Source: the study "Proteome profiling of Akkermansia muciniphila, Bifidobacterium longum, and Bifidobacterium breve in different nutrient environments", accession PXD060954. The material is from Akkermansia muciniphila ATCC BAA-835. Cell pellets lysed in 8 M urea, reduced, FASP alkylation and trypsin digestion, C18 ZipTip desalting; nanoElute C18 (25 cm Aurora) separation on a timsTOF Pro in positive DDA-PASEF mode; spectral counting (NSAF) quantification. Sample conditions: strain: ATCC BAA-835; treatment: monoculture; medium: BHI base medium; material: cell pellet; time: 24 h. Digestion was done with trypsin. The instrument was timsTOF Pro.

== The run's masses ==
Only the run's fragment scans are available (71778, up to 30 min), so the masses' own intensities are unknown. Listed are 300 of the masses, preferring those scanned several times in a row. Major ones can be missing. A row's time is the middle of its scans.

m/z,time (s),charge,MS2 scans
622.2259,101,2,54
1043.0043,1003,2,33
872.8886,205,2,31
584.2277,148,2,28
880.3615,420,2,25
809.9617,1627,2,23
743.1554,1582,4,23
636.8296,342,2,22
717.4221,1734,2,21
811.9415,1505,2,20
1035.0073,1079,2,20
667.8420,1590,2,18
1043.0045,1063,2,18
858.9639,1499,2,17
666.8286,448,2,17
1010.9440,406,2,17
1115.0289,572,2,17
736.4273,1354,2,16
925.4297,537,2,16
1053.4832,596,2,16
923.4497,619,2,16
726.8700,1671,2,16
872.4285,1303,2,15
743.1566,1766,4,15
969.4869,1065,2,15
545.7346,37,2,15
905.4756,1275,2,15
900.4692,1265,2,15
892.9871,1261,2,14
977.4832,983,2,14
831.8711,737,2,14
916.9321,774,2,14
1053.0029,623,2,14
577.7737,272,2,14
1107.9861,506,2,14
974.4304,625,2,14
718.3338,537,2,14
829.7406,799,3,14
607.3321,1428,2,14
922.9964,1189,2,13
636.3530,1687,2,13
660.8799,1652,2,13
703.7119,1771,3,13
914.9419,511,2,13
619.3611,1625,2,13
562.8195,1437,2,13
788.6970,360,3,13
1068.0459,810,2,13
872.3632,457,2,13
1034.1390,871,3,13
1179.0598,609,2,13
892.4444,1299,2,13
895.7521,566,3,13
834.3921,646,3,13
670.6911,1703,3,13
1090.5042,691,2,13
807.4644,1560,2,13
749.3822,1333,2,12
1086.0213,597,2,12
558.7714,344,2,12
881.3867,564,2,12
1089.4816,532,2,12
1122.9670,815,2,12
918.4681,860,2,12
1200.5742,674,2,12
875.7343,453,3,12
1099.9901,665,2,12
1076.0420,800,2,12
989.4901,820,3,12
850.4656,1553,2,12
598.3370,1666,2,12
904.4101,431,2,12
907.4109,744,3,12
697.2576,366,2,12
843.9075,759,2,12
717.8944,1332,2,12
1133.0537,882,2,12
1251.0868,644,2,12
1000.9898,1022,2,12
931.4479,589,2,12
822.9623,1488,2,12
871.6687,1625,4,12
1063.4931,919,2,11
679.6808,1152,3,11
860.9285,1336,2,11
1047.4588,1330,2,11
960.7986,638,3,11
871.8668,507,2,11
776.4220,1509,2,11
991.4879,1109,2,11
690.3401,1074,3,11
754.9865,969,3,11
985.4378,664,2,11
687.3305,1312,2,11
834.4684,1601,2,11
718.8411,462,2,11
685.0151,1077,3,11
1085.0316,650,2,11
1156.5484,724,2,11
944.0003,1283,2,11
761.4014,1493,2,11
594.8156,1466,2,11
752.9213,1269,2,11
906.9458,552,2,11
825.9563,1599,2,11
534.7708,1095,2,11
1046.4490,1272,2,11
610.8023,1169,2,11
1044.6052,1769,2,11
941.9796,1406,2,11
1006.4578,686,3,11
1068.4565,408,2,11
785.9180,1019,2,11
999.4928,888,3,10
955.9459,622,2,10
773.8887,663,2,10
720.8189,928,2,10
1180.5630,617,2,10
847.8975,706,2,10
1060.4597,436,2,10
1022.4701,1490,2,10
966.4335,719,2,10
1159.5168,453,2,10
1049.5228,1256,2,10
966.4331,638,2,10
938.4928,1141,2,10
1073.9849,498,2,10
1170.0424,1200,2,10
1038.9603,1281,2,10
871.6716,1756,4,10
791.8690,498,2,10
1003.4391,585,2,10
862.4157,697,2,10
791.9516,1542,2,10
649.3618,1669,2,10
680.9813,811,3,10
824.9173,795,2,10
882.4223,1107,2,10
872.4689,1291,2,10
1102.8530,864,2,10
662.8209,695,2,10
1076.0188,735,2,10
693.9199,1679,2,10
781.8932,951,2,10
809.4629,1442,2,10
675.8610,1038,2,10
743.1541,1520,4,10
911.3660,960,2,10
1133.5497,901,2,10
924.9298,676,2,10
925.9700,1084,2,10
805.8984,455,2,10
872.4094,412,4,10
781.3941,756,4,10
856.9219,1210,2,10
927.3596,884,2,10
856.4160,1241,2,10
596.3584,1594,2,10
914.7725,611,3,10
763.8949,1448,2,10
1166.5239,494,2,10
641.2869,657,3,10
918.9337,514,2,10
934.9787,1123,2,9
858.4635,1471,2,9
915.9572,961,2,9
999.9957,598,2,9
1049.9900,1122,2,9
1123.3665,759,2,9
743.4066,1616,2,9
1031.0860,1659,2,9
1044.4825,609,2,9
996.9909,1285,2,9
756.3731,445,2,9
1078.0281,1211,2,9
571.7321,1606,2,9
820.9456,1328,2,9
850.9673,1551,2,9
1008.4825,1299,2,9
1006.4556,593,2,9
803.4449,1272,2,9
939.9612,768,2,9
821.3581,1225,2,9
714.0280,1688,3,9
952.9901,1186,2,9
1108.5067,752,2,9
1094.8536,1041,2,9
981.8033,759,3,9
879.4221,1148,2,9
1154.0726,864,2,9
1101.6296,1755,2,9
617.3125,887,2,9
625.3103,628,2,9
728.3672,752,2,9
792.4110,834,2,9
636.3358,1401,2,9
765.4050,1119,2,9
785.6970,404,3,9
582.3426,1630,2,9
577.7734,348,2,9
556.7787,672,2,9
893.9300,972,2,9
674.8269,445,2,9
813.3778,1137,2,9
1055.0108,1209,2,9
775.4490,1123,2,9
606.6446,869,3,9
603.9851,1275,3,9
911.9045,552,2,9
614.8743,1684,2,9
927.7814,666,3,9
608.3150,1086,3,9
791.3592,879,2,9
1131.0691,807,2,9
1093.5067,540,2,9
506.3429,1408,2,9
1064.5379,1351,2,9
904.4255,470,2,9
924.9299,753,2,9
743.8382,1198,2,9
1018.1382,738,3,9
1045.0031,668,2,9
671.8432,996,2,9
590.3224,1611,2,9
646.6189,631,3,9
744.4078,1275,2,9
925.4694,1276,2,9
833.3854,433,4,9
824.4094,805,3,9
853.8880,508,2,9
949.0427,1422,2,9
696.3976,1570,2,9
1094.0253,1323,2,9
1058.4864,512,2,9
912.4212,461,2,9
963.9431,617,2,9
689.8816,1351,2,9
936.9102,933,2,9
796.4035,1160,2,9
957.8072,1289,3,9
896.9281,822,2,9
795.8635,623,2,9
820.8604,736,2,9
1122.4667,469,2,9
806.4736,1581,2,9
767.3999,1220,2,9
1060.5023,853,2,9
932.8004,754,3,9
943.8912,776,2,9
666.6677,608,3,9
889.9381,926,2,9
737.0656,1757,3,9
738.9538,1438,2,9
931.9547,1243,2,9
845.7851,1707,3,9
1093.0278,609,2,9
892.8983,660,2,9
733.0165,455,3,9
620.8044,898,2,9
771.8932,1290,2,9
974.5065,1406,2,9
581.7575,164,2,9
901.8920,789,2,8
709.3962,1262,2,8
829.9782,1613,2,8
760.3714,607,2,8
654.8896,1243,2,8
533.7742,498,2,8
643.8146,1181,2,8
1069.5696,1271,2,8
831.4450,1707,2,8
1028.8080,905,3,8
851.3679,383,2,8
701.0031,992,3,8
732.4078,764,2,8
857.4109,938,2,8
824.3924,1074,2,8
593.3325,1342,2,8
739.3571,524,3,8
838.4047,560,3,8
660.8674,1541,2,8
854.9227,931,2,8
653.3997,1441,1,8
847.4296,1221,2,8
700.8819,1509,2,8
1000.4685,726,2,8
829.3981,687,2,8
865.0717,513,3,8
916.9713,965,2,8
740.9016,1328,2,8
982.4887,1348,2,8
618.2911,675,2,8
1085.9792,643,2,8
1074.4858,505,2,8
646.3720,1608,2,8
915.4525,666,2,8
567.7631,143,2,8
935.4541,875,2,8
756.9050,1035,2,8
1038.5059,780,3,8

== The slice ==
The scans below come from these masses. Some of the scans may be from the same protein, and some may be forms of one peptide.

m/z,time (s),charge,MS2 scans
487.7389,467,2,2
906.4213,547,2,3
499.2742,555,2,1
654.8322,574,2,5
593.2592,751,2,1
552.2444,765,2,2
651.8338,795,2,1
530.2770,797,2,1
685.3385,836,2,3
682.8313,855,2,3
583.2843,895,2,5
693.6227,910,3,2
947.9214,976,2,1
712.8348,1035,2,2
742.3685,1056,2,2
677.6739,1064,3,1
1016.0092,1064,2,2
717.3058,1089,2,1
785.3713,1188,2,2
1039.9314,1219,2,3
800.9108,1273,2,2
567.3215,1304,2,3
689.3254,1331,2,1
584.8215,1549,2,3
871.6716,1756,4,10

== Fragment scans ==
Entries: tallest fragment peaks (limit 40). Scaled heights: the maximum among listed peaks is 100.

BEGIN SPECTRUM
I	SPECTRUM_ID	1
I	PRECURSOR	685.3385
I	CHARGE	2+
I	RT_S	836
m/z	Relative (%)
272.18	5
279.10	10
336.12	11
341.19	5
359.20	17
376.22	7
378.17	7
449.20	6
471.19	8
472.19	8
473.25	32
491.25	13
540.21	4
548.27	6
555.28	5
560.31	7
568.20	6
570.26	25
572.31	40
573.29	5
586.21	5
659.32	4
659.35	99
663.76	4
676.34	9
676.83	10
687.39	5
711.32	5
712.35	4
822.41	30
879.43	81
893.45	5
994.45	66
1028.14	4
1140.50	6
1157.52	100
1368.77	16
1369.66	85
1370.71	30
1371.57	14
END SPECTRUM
Best match: LVYDGYSVNSPR (near certain, 99%)
Protein: Nucleotidyltransferase substrate binding protein, HI0074 family (Amuc_1690, B2UM64)
What each peak is: [(341.19, "y3-H2O+"), (359.20, "y3+"), (376.22, "b3+"), (473.25, "y4+"), (491.25, "b4+"), (548.27, "b5+"), (570.26, "y10-H2O++"), (572.31, "y5+"), (659.35, "y6+"), (676.34, "precursor-H2O++"), (676.83, "precursor-H2O++ isotope"), (711.32, "b6+"), (822.41, "y7+"), (879.43, "y8+"), (994.45, "y9+"), (1140.50, "y10-NH3+"), (1157.52, "y10+")]

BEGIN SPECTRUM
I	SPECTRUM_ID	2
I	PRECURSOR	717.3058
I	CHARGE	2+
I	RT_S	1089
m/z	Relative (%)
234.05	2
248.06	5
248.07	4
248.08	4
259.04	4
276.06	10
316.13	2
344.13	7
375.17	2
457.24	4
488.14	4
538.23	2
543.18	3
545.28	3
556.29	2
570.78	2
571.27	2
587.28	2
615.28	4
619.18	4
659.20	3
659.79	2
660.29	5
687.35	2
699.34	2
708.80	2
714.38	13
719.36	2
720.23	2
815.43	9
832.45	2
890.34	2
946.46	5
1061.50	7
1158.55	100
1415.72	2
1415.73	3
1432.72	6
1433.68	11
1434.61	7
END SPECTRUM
Best match: DC[Carbamidomethyl]PDMTGLSFYK (near certain, 99%)
Protein: Organic solvent tolerance protein OstA-like protein (Amuc_1439, B2UKY8)
What each peak is: [(248.07, "a2+"), (276.06, "b2+"), (344.13, "internal-PDM"), (457.24, "y3+"), (488.14, "b4+"), (570.78, "y10-H2O++"), (571.27, "y10-NH3++"), (615.28, "internal-PDMTGL"), (619.18, "b5+"), (659.79, "y11++"), (714.38, "y6+"), (720.23, "b6+"), (815.43, "y7+"), (890.34, "b8+"), (946.46, "y8+"), (1061.50, "y9+"), (1158.55, "y10+")]

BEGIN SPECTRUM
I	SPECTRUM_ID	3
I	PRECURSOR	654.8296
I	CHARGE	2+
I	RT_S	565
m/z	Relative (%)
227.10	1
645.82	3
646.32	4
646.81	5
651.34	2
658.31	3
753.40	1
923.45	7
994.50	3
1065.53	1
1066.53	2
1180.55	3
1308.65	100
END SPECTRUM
Best match: KDAAGNTYLEAR (very likely, 90%)
Protein: Organic solvent tolerance protein OstA-like protein (Amuc_1439, B2UKY8)
What each peak is: [(227.10, "b2-NH3+"), (645.82, "precursor-H2O++"), (646.32, "precursor-NH3++"), (651.34, "y5+"), (658.31, "b7+"), (923.45, "y8+"), (994.50, "y9+"), (1065.53, "y10+"), (1180.55, "y11+"), (1308.65, "precursor+")]

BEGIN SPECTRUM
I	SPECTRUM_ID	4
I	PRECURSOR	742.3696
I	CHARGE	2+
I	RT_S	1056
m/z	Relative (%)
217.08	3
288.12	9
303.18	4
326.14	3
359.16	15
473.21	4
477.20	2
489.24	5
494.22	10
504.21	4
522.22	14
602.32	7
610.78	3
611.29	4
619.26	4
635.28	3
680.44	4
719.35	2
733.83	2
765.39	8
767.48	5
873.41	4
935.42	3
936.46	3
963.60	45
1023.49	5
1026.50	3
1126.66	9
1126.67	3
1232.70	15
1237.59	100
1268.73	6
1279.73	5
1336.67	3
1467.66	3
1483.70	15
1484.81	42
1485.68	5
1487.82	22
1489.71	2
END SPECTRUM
Best match: FVPNNFYIADQR (near certain, 99%)
Protein: Organic solvent tolerance protein OstA-like protein (Amuc_1439, B2UKY8)
What each peak is: [(303.18, "y2+"), (326.14, "internal-PNN"), (473.21, "internal-PNNF"), (489.24, "y4+"), (602.32, "y5+"), (610.78, "y10-NH3++"), (611.29, "y10-NH3++ isotope"), (719.35, "b6+"), (765.39, "y6+"), (1026.50, "y8+"), (1237.59, "y10+"), (1336.67, "y11+")]
Probable second peptide in the scan: SEAAYPVSGLLIHK, 2+, precursor 742.91. Ions: b2+ 217.08, b3+ 288.12, b4+ 359.16, b5+ 522.22, y6+ 680.44, y7+ 767.48, y9+ 963.60, y10+ 1126.66, y12+ 1268.73

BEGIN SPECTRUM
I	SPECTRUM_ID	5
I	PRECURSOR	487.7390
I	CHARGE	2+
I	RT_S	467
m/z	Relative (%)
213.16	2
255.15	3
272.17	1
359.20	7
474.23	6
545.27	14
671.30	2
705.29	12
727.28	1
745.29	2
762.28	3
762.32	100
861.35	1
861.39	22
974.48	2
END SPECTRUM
Best match: IVGC[Carbamidomethyl]ADSPR (near certain, 99%)
Protein: Thioredoxin family protein (Amuc_0852, B2UQF0)
What each peak is: [(213.16, "b2+"), (255.15, "y2-NH3+"), (272.17, "y2+"), (359.20, "y3+"), (474.23, "y4+"), (545.27, "y5+"), (705.29, "y6+"), (745.29, "y7-NH3+"), (762.32, "y7+"), (861.39, "y8+"), (974.48, "precursor+")]

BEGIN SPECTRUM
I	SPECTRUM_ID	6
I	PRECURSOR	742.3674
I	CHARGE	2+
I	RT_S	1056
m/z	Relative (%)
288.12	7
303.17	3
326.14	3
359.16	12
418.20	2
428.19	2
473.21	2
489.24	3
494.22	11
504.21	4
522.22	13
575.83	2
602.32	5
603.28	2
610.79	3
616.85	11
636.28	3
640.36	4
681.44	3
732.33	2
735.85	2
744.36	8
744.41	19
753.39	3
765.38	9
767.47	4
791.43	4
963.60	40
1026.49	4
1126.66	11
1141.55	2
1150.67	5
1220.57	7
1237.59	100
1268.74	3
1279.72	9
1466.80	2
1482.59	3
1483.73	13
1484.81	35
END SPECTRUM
The same precursor as scan 4 and at about the same time. Shared peaks include scan 4's y2+, y4+, y5+, y6+, y8+ and y10+.
Best match: FVPNNFYIADQR (near certain, 99%)
Protein: Organic solvent tolerance protein OstA-like protein (Amuc_1439, B2UKY8)
What each peak is: [(303.17, "y2+"), (326.14, "internal-PNN"), (418.20, "y3+"), (473.21, "internal-PNNF"), (489.24, "y4+"), (602.32, "y5+"), (610.79, "y10-NH3++"), (636.28, "internal-PNNFY"), (765.38, "y6+"), (1026.49, "y8+"), (1220.57, "y10-NH3+"), (1237.59, "y10+"), (1483.73, "precursor+")]
Probable second peptide in the scan: SEAAYPVSGLLIHK, 2+, precursor 742.91. Ions: b3+ 288.12, b4+ 359.16, b5+ 522.22, y7+ 767.47, y9+ 963.60, y10+ 1126.66, y12+ 1268.74

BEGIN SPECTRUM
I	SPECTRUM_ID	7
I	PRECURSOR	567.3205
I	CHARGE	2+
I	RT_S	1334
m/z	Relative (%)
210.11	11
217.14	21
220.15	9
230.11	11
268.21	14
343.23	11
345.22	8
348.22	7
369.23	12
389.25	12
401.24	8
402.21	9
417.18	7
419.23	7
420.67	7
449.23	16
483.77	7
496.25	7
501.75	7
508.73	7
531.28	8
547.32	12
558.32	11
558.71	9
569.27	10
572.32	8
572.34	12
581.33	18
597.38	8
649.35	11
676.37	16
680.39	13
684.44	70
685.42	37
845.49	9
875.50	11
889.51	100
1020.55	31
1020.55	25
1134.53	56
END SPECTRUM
Best match: IMGFLNLTPK (very likely, 90%)
Protein: Organic solvent tolerance protein OstA-like protein (Amuc_1439, B2UKY8)
What each peak is: [(217.14, "a2+"), (449.23, "b4+"), (558.32, "precursor-H2O++"), (572.34, "y5+"), (685.42, "y6+"), (889.51, "y8+"), (1020.55, "y9+")]

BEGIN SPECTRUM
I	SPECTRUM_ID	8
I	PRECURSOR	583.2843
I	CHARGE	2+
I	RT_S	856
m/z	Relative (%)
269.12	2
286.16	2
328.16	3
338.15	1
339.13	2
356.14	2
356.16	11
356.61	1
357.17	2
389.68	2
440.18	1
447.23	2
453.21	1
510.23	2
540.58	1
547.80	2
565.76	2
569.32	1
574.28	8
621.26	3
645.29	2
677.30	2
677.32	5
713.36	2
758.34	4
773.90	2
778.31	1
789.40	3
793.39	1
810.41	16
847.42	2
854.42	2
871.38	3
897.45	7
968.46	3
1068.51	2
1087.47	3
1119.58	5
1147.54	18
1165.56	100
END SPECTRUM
Best match: PGNSPGTFNFK (near certain, 99%)
Protein: Thioredoxin family protein (Amuc_0852, B2UQF0)
What each peak is: [(269.12, "b3+"), (328.16, "a4+"), (338.15, "b4-H2O+"), (339.13, "b4-NH3+"), (356.16, "b4+"), (453.21, "b5+"), (510.23, "b6+"), (574.28, "precursor-H2O++"), (713.36, "y6+"), (758.34, "b8+"), (793.39, "y7-NH3+"), (810.41, "y7+"), (897.45, "y8+"), (1068.51, "y10+"), (1165.56, "precursor+")]

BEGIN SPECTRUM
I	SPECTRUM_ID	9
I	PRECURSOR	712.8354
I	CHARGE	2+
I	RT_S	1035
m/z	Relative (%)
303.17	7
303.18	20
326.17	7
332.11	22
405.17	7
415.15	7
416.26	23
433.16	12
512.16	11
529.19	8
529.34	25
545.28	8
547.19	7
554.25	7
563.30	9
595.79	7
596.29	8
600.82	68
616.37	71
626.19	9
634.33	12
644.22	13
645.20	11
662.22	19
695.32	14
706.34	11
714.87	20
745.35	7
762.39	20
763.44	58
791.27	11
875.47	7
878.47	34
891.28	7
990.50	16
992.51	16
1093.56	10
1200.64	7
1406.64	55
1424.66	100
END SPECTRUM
Best match: TDDTNDFSLLQR (near certain, 99%)
Protein: Organic solvent tolerance protein OstA-like protein (Amuc_1439, B2UKY8)
What each peak is: [(303.18, "y2+"), (332.11, "b3+"), (415.15, "b4-H2O+"), (416.26, "y3+"), (433.16, "b4+"), (529.19, "b5-H2O+"), (529.34, "y4+"), (547.19, "b5+"), (595.79, "y10-H2O++"), (596.29, "y10-NH3++"), (616.37, "y5+"), (644.22, "b6-H2O+"), (645.20, "b6-NH3+"), (662.22, "b6+"), (763.44, "y6+"), (791.27, "b7-H2O+"), (878.47, "y7+"), (992.51, "y8+"), (1093.56, "y9+"), (1424.66, "precursor+")]

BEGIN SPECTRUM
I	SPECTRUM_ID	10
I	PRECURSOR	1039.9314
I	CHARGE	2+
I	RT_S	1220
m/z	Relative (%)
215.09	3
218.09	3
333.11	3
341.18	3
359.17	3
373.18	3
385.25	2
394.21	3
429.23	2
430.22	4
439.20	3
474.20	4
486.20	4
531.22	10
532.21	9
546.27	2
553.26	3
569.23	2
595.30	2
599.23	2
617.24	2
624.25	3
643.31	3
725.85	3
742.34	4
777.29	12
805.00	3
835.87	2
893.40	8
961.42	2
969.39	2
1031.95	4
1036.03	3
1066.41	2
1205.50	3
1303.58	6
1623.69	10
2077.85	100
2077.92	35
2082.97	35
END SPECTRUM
Best match: NMLDGMDPGTSSYDYWAR (very likely, 90%)
Protein: Organic solvent tolerance protein OstA-like protein (Amuc_1439, B2UKY8)
What each peak is: [(218.09, "a2+"), (359.17, "b3+"), (474.20, "b4+"), (531.22, "b5+"), (595.30, "y4+"), (777.29, "b7+"), (1205.50, "y10+")]

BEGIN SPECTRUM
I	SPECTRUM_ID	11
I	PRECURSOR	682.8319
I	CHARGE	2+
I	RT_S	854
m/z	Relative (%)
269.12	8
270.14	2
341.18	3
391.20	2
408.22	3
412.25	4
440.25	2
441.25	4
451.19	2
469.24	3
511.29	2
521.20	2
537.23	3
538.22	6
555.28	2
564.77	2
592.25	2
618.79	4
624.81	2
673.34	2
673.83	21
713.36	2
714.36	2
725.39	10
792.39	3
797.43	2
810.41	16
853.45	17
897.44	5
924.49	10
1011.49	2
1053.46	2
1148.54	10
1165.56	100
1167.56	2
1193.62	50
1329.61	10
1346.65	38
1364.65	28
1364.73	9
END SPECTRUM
Compared with scan 8, the neutral mass is about 199.10 Da heavier. Recurring here: that scan's y6+, y7+ and y8+.
Best match: QAPGNSPGTFNFK (near certain, 99%)
Protein: Thioredoxin family protein (Amuc_0852, B2UQF0)
What each peak is: [(269.12, "internal-PGN"), (391.20, "y3-NH3+"), (408.22, "y3+"), (451.19, "b5-NH3+"), (538.22, "b6-NH3+"), (673.83, "precursor-H2O++"), (713.36, "y6+"), (810.41, "y7+"), (897.44, "y8+"), (1011.49, "y9+"), (1148.54, "y11-NH3+"), (1165.56, "y11+"), (1364.65, "precursor+")]

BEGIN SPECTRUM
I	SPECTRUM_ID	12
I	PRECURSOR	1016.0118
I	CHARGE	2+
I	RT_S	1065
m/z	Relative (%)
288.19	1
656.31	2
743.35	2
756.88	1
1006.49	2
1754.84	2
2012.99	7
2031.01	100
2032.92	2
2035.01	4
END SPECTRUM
Best match: YLNQHSLLEDSSQLDLR (very likely, 90%)
Protein: Organic solvent tolerance protein OstA-like protein (Amuc_1439, B2UKY8)
What each peak is: [(656.31, "b5+"), (743.35, "b6+"), (756.88, "y13++"), (1754.84, "y15+"), (2031.01, "precursor+")]

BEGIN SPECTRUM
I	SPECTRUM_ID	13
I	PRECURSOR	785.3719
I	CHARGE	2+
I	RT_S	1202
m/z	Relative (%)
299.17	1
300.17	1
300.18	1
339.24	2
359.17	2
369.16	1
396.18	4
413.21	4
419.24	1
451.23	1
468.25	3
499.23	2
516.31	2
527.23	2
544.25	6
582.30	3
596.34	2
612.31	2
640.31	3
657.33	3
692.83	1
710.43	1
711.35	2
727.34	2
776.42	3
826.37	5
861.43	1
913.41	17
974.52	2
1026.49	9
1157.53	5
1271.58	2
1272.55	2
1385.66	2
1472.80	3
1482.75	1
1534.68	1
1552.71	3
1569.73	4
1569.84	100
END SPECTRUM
Best match: ANINMLSDEYMLR (near certain, 99%)
Protein: Organic solvent tolerance protein OstA-like protein (Amuc_1439, B2UKY8)
What each peak is: [(299.17, "b3+"), (359.17, "internal-INM"), (396.18, "b4-NH3+"), (413.21, "b4+"), (419.24, "y3+"), (527.23, "b5-NH3+"), (544.25, "b5+"), (582.30, "y4+"), (640.31, "b6-NH3+"), (657.33, "b6+"), (692.83, "y11++"), (711.35, "y5+"), (727.34, "b7-NH3+"), (826.37, "y6+"), (913.41, "y7+"), (1026.49, "y8+"), (1157.53, "y9+"), (1271.58, "y10+"), (1569.73, "precursor+")]

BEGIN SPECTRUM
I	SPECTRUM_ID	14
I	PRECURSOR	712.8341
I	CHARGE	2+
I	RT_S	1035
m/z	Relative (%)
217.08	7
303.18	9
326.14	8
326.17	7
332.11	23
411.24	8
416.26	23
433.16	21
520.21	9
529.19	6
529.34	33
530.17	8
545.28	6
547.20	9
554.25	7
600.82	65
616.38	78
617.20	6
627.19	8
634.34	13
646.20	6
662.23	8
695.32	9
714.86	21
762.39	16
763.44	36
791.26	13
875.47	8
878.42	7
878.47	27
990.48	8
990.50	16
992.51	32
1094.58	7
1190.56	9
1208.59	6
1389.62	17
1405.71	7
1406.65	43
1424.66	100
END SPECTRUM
Same precursor as scan 9 and at about the same time. Shared peaks include scan 9's b6+, y2+, y3+, y4+, y5+, y6+, y7+ and y8+.
Best match: TDDTNDFSLLQR (near certain, 99%)
Protein: Organic solvent tolerance protein OstA-like protein (Amuc_1439, B2UKY8)
What each peak is: [(217.08, "b2+"), (303.18, "y2+"), (332.11, "b3+"), (416.26, "y3+"), (433.16, "b4+"), (529.19, "b5-H2O+"), (529.34, "y4+"), (530.17, "b5-NH3+"), (547.20, "b5+"), (616.38, "y5+"), (662.23, "b6+"), (763.44, "y6+"), (878.47, "y7+"), (992.51, "y8+"), (1190.56, "y10-H2O+"), (1208.59, "y10+"), (1424.66, "precursor+")]

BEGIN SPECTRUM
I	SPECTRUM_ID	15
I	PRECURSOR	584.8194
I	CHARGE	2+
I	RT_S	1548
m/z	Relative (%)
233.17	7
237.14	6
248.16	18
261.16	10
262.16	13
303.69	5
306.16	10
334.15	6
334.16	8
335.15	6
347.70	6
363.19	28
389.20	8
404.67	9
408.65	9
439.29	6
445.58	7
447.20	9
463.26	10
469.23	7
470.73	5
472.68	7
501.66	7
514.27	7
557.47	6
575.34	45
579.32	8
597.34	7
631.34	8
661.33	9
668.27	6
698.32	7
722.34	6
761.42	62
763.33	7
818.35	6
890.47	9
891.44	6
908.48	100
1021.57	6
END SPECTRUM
Best match: FIFWLVDTK (near certain, 99%)
Protein: Thioredoxin family protein (Amuc_0852, B2UQF0)
What each peak is: [(233.17, "a2+"), (248.16, "y2+"), (261.16, "b2+"), (363.19, "y3+"), (514.27, "internal-WLVD"), (575.34, "y5+"), (761.42, "y6+"), (890.47, "y7-H2O+"), (908.48, "y7+"), (1021.57, "y8+")]

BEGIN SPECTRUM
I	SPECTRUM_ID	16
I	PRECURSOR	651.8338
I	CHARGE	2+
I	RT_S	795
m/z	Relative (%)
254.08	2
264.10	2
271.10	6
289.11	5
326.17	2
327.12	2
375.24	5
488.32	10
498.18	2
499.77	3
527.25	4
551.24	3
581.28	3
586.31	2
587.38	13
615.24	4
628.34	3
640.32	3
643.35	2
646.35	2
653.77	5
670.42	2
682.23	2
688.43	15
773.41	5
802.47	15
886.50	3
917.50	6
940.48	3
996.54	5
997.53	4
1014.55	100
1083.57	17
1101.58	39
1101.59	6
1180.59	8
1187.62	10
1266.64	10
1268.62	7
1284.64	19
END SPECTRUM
Best match: NSSPDNTVLLSR (near certain, 99%)
Protein: Organic solvent tolerance protein OstA-like protein (Amuc_1439, B2UKY8)
What each peak is: [(271.10, "b3-H2O+"), (289.11, "b3+"), (375.24, "y3+"), (488.32, "y4+"), (587.38, "y5+"), (615.24, "b6+"), (670.42, "y6-H2O+"), (688.43, "y6+"), (802.47, "y7+"), (917.50, "y8+"), (996.54, "y9-H2O+"), (997.53, "y9-NH3+"), (1014.55, "y9+"), (1083.57, "y10-H2O+"), (1101.59, "y10+")]

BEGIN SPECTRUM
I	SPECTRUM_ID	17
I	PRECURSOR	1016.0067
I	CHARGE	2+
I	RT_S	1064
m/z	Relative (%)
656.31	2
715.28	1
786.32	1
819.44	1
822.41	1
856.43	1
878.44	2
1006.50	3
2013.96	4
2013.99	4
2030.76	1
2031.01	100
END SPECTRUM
Best match: YLNQHSLLEDSSQLDLR (toss-up, 60%)
Protein: Organic solvent tolerance protein OstA-like protein (Amuc_1439, B2UKY8), if the peptide is right
What each peak is: [(656.31, "b5+"), (856.43, "b7+"), (2031.01, "precursor+")]

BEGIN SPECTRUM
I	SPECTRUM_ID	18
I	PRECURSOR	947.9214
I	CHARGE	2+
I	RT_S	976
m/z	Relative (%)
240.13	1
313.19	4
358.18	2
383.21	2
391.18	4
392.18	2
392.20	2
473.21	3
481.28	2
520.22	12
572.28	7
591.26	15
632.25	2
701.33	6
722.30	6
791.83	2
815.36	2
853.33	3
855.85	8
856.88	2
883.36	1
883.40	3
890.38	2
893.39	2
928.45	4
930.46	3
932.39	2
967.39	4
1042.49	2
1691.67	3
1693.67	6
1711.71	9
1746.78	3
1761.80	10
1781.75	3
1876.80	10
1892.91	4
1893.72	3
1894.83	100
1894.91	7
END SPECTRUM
Best match: LAQC[Carbamidomethyl]VENLNMMAEKED (near certain, 99%)
Protein: Nucleotidyltransferase substrate binding protein, HI0074 family (Amuc_1690, B2UM64)
What each peak is: [(313.19, "b3+"), (391.18, "y3+"), (473.21, "b4+"), (520.22, "y4+"), (572.28, "b5+"), (591.26, "y5+"), (701.33, "b6+"), (722.30, "y6+"), (791.83, "y13++"), (815.36, "b7+"), (853.33, "y7+"), (855.85, "y14++"), (928.45, "b8+"), (967.39, "y8+"), (1042.49, "b9+"), (1693.67, "y14-NH3+"), (1761.80, "b15+"), (1781.75, "y15+"), (1894.83, "precursor+")]

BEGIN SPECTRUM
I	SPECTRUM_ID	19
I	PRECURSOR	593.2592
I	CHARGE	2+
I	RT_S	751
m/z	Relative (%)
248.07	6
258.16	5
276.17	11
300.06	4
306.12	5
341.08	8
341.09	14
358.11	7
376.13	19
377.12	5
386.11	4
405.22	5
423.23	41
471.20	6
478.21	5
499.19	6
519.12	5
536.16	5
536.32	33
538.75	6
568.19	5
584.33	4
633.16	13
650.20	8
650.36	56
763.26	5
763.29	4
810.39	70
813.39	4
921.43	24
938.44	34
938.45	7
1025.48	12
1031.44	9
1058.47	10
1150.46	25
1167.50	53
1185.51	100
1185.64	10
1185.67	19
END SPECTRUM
Best match: C[Carbamidomethyl]SQC[Carbamidomethyl]NIFTR (near certain, 99%)
Protein: Thioredoxin family protein (Amuc_0852, B2UQF0)
What each peak is: [(248.07, "b2+"), (258.16, "y2-H2O+"), (276.17, "y2+"), (376.13, "b3+"), (405.22, "y3-H2O+"), (423.23, "y3+"), (536.16, "b4+"), (536.32, "y4+"), (650.20, "b5+"), (650.36, "y5+"), (763.29, "b6+"), (810.39, "y6+"), (921.43, "y7-NH3+"), (938.45, "y7+"), (1025.48, "y8+"), (1185.51, "precursor+")]

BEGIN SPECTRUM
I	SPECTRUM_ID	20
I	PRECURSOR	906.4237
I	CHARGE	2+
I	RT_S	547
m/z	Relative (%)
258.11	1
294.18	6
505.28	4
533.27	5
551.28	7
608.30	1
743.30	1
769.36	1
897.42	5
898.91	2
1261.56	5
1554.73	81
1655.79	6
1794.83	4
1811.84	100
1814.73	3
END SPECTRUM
Best match: EQPPVPSSETGQENAGGK (toss-up, 60%)
Protein: Organic solvent tolerance protein OstA-like protein (Amuc_1439, B2UKY8), if the peptide is right
What each peak is: [(258.11, "b2+"), (294.18, "internal-PPV"), (533.27, "b5-H2O+"), (551.28, "b5+"), (769.36, "y16-NH3++"), (897.42, "precursor-H2O++"), (1261.56, "y13+"), (1554.73, "y16+"), (1811.84, "precursor+")]

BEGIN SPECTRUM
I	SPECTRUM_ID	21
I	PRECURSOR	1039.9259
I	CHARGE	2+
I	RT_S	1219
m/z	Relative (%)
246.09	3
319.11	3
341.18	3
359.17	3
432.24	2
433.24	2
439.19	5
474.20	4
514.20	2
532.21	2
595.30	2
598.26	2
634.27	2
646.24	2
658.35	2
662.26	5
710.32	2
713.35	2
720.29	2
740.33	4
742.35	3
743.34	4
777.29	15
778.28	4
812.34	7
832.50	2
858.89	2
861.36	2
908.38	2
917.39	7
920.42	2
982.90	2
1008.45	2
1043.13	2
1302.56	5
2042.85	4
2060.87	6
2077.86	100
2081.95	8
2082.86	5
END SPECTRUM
The same precursor as scan 10 and at about the same time. Shared peaks include that scan's b3+, b4+, b7+ and y4+.
Best match: NMLDGMDPGTSSYDYWAR (near certain, 99%)
Protein: Organic solvent tolerance protein OstA-like protein (Amuc_1439, B2UKY8)
What each peak is: [(246.09, "b2+"), (359.17, "b3+"), (432.24, "y3+"), (474.20, "b4+"), (514.20, "b5-NH3+"), (595.30, "y4+"), (634.27, "a6+"), (662.26, "b6+"), (710.32, "y5+"), (777.29, "b7+"), (908.38, "y16-H2O++"), (917.39, "y16++"), (982.90, "y17++"), (1302.56, "y11+")]

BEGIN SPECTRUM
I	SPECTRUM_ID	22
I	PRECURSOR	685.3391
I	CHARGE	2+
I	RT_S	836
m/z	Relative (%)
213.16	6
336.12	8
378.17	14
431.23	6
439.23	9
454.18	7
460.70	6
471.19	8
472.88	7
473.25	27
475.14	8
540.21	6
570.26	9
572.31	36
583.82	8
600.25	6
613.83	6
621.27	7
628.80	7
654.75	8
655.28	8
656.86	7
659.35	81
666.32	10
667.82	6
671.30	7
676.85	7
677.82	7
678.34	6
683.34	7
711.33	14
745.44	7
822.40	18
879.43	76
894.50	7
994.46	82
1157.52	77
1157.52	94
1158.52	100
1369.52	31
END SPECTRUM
The same precursor as scan 1 and at about the same time. Shared peaks include that scan's b6+, y4+, y5+, y6+, y7+, y8+, y9+ and y10+.
Best match: LVYDGYSVNSPR (near certain, 99%)
Protein: Nucleotidyltransferase substrate binding protein, HI0074 family (Amuc_1690, B2UM64)
What each peak is: [(213.16, "b2+"), (378.17, "internal-VYD"), (473.25, "y4+"), (570.26, "y10-H2O++"), (572.31, "y5+"), (628.80, "y11++"), (659.35, "y6+"), (683.34, "a6+"), (711.33, "b6+"), (822.40, "y7+"), (879.43, "y8+"), (994.46, "y9+"), (1157.52, "y10+"), (1158.52, "y10+ isotope")]

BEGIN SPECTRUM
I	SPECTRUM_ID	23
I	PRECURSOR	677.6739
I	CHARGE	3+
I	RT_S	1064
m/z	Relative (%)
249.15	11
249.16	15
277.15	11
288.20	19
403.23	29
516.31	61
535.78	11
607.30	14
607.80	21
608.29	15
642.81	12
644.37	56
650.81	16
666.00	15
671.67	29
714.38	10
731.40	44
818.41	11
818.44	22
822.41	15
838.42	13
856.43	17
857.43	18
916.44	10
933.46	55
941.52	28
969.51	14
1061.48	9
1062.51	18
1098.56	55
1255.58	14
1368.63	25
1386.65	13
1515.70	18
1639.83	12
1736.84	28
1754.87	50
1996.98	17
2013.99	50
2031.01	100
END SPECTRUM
Best match: YLNQHSLLEDSSQLDLR (near certain, 99%)
Protein: Organic solvent tolerance protein OstA-like protein (Amuc_1439, B2UKY8)
What each peak is: [(249.16, "a2+"), (277.15, "b2+"), (288.20, "y2+"), (403.23, "y3+"), (516.31, "y4+"), (607.30, "b10++"), (644.37, "y5+"), (650.81, "b11++"), (671.67, "precursor-H2O+++"), (714.38, "y6-NH3+"), (731.40, "y6+"), (818.44, "y7+"), (838.42, "b7-H2O+"), (856.43, "b7+"), (857.43, "b7+ isotope"), (916.44, "y8-NH3+"), (933.46, "y8+"), (941.52, "a8+"), (969.51, "b8+"), (1062.51, "y9+"), (1098.56, "b9+"), (1515.70, "b13+"), (1736.84, "y15-H2O+"), (1754.87, "y15+"), (2031.01, "precursor+")]

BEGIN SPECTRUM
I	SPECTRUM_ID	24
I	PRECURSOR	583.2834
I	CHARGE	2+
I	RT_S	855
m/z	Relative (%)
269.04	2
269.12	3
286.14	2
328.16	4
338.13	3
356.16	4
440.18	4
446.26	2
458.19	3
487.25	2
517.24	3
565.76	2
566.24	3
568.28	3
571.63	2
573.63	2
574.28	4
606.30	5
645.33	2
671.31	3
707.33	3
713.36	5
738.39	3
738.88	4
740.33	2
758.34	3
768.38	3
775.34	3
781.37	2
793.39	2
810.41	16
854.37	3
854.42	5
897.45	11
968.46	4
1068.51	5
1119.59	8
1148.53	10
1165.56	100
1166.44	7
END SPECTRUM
The same precursor as scan 8 and at about the same time. Shared peaks include that scan's b3+, b4+, b8+, y6+, y7+, y8+ and y10+.
Best match: PGNSPGTFNFK (near certain, 99%)
Protein: Thioredoxin family protein (Amuc_0852, B2UQF0)
What each peak is: [(269.12, "b3+"), (328.16, "a4+"), (356.16, "b4+"), (574.28, "precursor-H2O++"), (713.36, "y6+"), (740.33, "b8-H2O+"), (758.34, "b8+"), (793.39, "y7-NH3+"), (810.41, "y7+"), (854.37, "b9-H2O+"), (897.45, "y8+"), (1068.51, "y10+"), (1165.56, "precursor+")]

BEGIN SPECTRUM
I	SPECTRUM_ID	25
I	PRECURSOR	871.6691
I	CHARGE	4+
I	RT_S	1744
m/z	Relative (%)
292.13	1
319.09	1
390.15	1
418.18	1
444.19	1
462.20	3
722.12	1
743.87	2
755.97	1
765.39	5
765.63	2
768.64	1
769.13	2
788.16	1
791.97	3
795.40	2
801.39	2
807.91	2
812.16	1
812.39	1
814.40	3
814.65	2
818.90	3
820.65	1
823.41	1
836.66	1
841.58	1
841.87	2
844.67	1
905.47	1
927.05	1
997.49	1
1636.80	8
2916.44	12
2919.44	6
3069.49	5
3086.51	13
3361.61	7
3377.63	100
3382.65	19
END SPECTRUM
Best match: no peptide assigned

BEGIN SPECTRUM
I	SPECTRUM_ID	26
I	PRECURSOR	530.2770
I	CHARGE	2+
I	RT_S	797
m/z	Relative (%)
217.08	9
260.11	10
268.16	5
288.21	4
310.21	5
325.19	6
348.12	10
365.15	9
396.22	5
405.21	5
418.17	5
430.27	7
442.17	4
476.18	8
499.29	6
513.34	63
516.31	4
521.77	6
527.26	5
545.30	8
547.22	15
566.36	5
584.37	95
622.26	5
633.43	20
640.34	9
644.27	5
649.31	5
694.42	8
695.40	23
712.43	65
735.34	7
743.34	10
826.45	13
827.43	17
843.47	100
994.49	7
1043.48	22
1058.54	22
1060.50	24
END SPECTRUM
Best match: SEMQAPVLGK (near certain, 99%)
Protein: Organic solvent tolerance protein OstA-like protein (Amuc_1439, B2UKY8)
What each peak is: [(217.08, "b2+"), (268.16, "internal-APV"), (310.21, "internal-PVL"), (348.12, "b3+"), (396.22, "internal-QAPV"), (476.18, "b4+"), (513.34, "y5+"), (521.77, "precursor-NH3++"), (547.22, "b5+"), (584.37, "y6+"), (644.27, "b6+"), (695.40, "y7-NH3+"), (712.43, "y7+"), (743.34, "b7+"), (826.45, "y8-NH3+"), (843.47, "y8+")]

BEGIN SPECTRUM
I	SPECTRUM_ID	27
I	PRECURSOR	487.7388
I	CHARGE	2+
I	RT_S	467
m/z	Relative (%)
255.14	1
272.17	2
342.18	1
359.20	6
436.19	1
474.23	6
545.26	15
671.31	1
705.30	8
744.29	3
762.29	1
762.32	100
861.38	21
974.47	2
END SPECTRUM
The same precursor as scan 5 and at about the same time. Recurring here: that scan's y2+, y3+, y4+, y5+, y6+, y7+ and y8+.
Best match: IVGC[Carbamidomethyl]ADSPR (near certain, 99%)
Protein: Thioredoxin family protein (Amuc_0852, B2UQF0)
What each peak is: [(255.14, "y2-NH3+"), (272.17, "y2+"), (342.18, "y3-NH3+"), (359.20, "y3+"), (474.23, "y4+"), (545.26, "y5+"), (705.30, "y6+"), (762.32, "y7+"), (861.38, "y8+"), (974.47, "precursor+")]

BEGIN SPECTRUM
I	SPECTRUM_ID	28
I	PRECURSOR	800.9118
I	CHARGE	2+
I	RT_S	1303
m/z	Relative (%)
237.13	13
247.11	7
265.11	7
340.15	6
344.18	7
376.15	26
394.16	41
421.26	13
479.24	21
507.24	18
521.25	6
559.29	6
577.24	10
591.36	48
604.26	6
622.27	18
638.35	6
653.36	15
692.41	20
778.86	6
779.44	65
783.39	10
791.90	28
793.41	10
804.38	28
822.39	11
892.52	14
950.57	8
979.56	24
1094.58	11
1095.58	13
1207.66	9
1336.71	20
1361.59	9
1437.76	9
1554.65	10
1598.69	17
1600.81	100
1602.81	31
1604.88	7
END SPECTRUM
Best match: YTEIDSLSTGLVFR (near certain, 99%)
Protein: Organic solvent tolerance protein OstA-like protein (Amuc_1439, B2UKY8)
What each peak is: [(237.13, "a2+"), (247.11, "b2-H2O+"), (265.11, "b2+"), (376.15, "b3-H2O+"), (394.16, "b3+"), (421.26, "y3+"), (507.24, "b4+"), (591.36, "y5+"), (604.26, "b5-H2O+"), (622.27, "b5+"), (692.41, "y6+"), (779.44, "y7+"), (791.90, "precursor-H2O++"), (804.38, "b7-H2O+"), (822.39, "b7+"), (892.52, "y8+"), (979.56, "y9+"), (1094.58, "y10+"), (1095.58, "y10+ isotope"), (1207.66, "y11+"), (1336.71, "y12+"), (1437.76, "y13+"), (1600.81, "precursor+")]

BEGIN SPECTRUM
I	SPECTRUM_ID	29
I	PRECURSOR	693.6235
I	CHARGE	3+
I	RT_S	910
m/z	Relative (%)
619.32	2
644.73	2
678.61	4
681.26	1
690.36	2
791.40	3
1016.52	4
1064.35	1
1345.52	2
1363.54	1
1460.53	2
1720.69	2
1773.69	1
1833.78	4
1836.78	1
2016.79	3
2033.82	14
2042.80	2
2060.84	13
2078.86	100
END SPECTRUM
Best match: NMLDGMDPGTSSYDYWAR (toss-up, 60%)
Protein: Organic solvent tolerance protein OstA-like protein (Amuc_1439, B2UKY8), if the peptide is right
What each peak is: [(1720.69, "y15+"), (1833.78, "y16+"), (2078.86, "precursor+")]

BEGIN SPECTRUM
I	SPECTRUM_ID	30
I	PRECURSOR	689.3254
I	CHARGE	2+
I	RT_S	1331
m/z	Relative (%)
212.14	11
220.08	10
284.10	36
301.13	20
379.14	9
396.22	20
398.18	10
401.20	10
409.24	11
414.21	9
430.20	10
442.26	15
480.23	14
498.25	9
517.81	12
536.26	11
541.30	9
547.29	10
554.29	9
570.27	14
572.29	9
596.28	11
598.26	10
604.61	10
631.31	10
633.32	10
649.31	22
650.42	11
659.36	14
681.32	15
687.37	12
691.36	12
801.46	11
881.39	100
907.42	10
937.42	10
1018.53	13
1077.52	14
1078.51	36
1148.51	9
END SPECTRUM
Best match: WNPVPWMEYR (likely, 75%)
Protein: Organic solvent tolerance protein OstA-like protein (Amuc_1439, B2UKY8), if the peptide is right
What each peak is: [(284.10, "b2-NH3+"), (301.13, "b2+"), (398.18, "b3+"), (480.23, "b4-NH3+"), (596.28, "y9++"), (598.26, "y4+"), (881.39, "y6+"), (1077.52, "y8+")]

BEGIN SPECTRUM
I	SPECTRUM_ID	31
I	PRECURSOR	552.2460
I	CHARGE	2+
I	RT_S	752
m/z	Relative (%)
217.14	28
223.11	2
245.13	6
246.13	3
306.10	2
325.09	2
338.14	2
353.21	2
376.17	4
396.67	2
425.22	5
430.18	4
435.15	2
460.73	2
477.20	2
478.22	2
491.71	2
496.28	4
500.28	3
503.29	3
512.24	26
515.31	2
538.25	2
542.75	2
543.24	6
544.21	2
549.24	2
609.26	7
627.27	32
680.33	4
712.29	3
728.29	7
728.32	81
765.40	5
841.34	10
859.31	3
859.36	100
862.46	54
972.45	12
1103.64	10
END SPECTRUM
Best match: MLMTDSYSR (near certain, 99%)
Protein: Organic solvent tolerance protein OstA-like protein (Amuc_1439, B2UKY8)
What each peak is: [(217.14, "a2+"), (245.13, "b2+"), (376.17, "b3+"), (425.22, "y3+"), (430.18, "y7++"), (435.15, "internal-MTDS"), (512.24, "y4+"), (543.24, "precursor-H2O++"), (609.26, "y5-H2O+"), (627.27, "y5+"), (728.32, "y6+"), (841.34, "y7-H2O+"), (859.36, "y7+"), (972.45, "y8+")]

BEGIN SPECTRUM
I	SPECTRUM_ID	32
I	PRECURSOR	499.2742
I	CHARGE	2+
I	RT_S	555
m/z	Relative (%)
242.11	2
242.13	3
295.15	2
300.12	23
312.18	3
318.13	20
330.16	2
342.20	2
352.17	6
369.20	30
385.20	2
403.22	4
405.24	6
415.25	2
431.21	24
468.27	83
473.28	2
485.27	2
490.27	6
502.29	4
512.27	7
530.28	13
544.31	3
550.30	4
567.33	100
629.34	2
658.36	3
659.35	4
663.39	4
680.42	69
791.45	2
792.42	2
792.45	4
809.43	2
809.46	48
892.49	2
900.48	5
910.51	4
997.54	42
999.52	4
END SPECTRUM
Best match: STELVVGHR (toss-up, 60%); else STEIVVGHR (long shot, 35%)
Protein: Organic solvent tolerance protein OstA-like protein (Amuc_1439, B2UKY8)
What each peak is under the best match: [(295.15, "y2-NH3+"), (300.12, "b3-H2O+"), (318.13, "b3+"), (342.20, "internal-ELV"), (352.17, "y3-NH3+"), (369.20, "y3+"), (403.22, "b8-H2O++"), (405.24, "y7++"), (431.21, "b4+"), (468.27, "y4+"), (490.27, "precursor-H2O++"), (502.29, "a5+"), (512.27, "b5-H2O+"), (530.28, "b5+"), (550.30, "y5-NH3+"), (567.33, "y5+"), (629.34, "b6+"), (663.39, "y6-NH3+"), (680.42, "y6+"), (791.45, "y7-H2O+"), (809.46, "y7+"), (892.49, "y8-H2O+"), (910.51, "y8+"), (997.54, "precursor+")]

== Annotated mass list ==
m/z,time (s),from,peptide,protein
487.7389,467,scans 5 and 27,IVGC[Carbamidomethyl]ADSPR,Thioredoxin family protein (B2UQF0)
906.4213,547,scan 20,EQPPVPSSETGQENAGGK (uncertain),"Organic solvent tolerance protein OstA-like protein (B2UKY8), if the peptide is right"
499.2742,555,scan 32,STELVVGHR (I or L uncertain),Organic solvent tolerance protein OstA-like protein (B2UKY8)
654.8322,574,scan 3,KDAAGNTYLEAR,Organic solvent tolerance protein OstA-like protein (B2UKY8)
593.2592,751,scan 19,C[Carbamidomethyl]SQC[Carbamidomethyl]NIFTR,Thioredoxin family protein (B2UQF0)
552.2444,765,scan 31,MLMTDSYSR,Organic solvent tolerance protein OstA-like protein (B2UKY8)
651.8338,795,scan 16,NSSPDNTVLLSR,Organic solvent tolerance protein OstA-like protein (B2UKY8)
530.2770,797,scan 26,SEMQAPVLGK,Organic solvent tolerance protein OstA-like protein (B2UKY8)
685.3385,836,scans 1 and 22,LVYDGYSVNSPR,"Nucleotidyltransferase substrate binding protein, HI0074 family (B2UM64)"
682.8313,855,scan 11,QAPGNSPGTFNFK,Thioredoxin family protein (B2UQF0)
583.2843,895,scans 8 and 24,PGNSPGTFNFK,Thioredoxin family protein (B2UQF0)
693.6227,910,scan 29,NMLDGMDPGTSSYDYWAR (uncertain),"Organic solvent tolerance protein OstA-like protein (B2UKY8), if the peptide is right"
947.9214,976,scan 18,LAQC[Carbamidomethyl]VENLNMMAEKED,"Nucleotidyltransferase substrate binding protein, HI0074 family (B2UM64)"
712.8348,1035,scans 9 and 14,TDDTNDFSLLQR,Organic solvent tolerance protein OstA-like protein (B2UKY8)
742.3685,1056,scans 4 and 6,FVPNNFYIADQR,Organic solvent tolerance protein OstA-like protein (B2UKY8)
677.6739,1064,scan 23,YLNQHSLLEDSSQLDLR,Organic solvent tolerance protein OstA-like protein (B2UKY8)
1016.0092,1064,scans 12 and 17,YLNQHSLLEDSSQLDLR,Organic solvent tolerance protein OstA-like protein (B2UKY8)
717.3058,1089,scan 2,DC[Carbamidomethyl]PDMTGLSFYK,Organic solvent tolerance protein OstA-like protein (B2UKY8)
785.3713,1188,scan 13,ANINMLSDEYMLR,Organic solvent tolerance protein OstA-like protein (B2UKY8)
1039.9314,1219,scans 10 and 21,NMLDGMDPGTSSYDYWAR,Organic solvent tolerance protein OstA-like protein (B2UKY8)
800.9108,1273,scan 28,YTEIDSLSTGLVFR,Organic solvent tolerance protein OstA-like protein (B2UKY8)
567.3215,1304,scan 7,IMGFLNLTPK,Organic solvent tolerance protein OstA-like protein (B2UKY8)
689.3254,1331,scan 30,WNPVPWMEYR (uncertain),"Organic solvent tolerance protein OstA-like protein (B2UKY8), if the peptide is right"
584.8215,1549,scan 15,FIFWLVDTK,Thioredoxin family protein (B2UQF0)
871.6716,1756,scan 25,no label,-

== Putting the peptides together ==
- Scans 1, 18 and 22: 2 peptides of Nucleotidyltransferase substrate binding protein, HI0074 family (Amuc_1690, B2UM64). These scans cover residues 57-68 and 120-135 of its 135 residues.
- Scans 2, 3, 4, 6, 7, 9, 10, 12, 13, 14, 16, 21, 23, 26, 28, 31 and 32: 13 peptides of Organic solvent tolerance protein OstA-like protein (Amuc_1439, B2UKY8). These scans cover residues 167-178, 301-312, 358-370, 380-415, 457-483, 496-505, 596-609, 666-675 and 695-720 of its 795 residues. Scans 17, 20, 29 and 30 may belong here too.
- Scans 5, 8, 11, 15, 19, 24 and 27: 5 peptides of Thioredoxin family protein (Amuc_0852, B2UQF0). These scans cover residues 74-82, 98-119 and 128-136 of its 190 residues.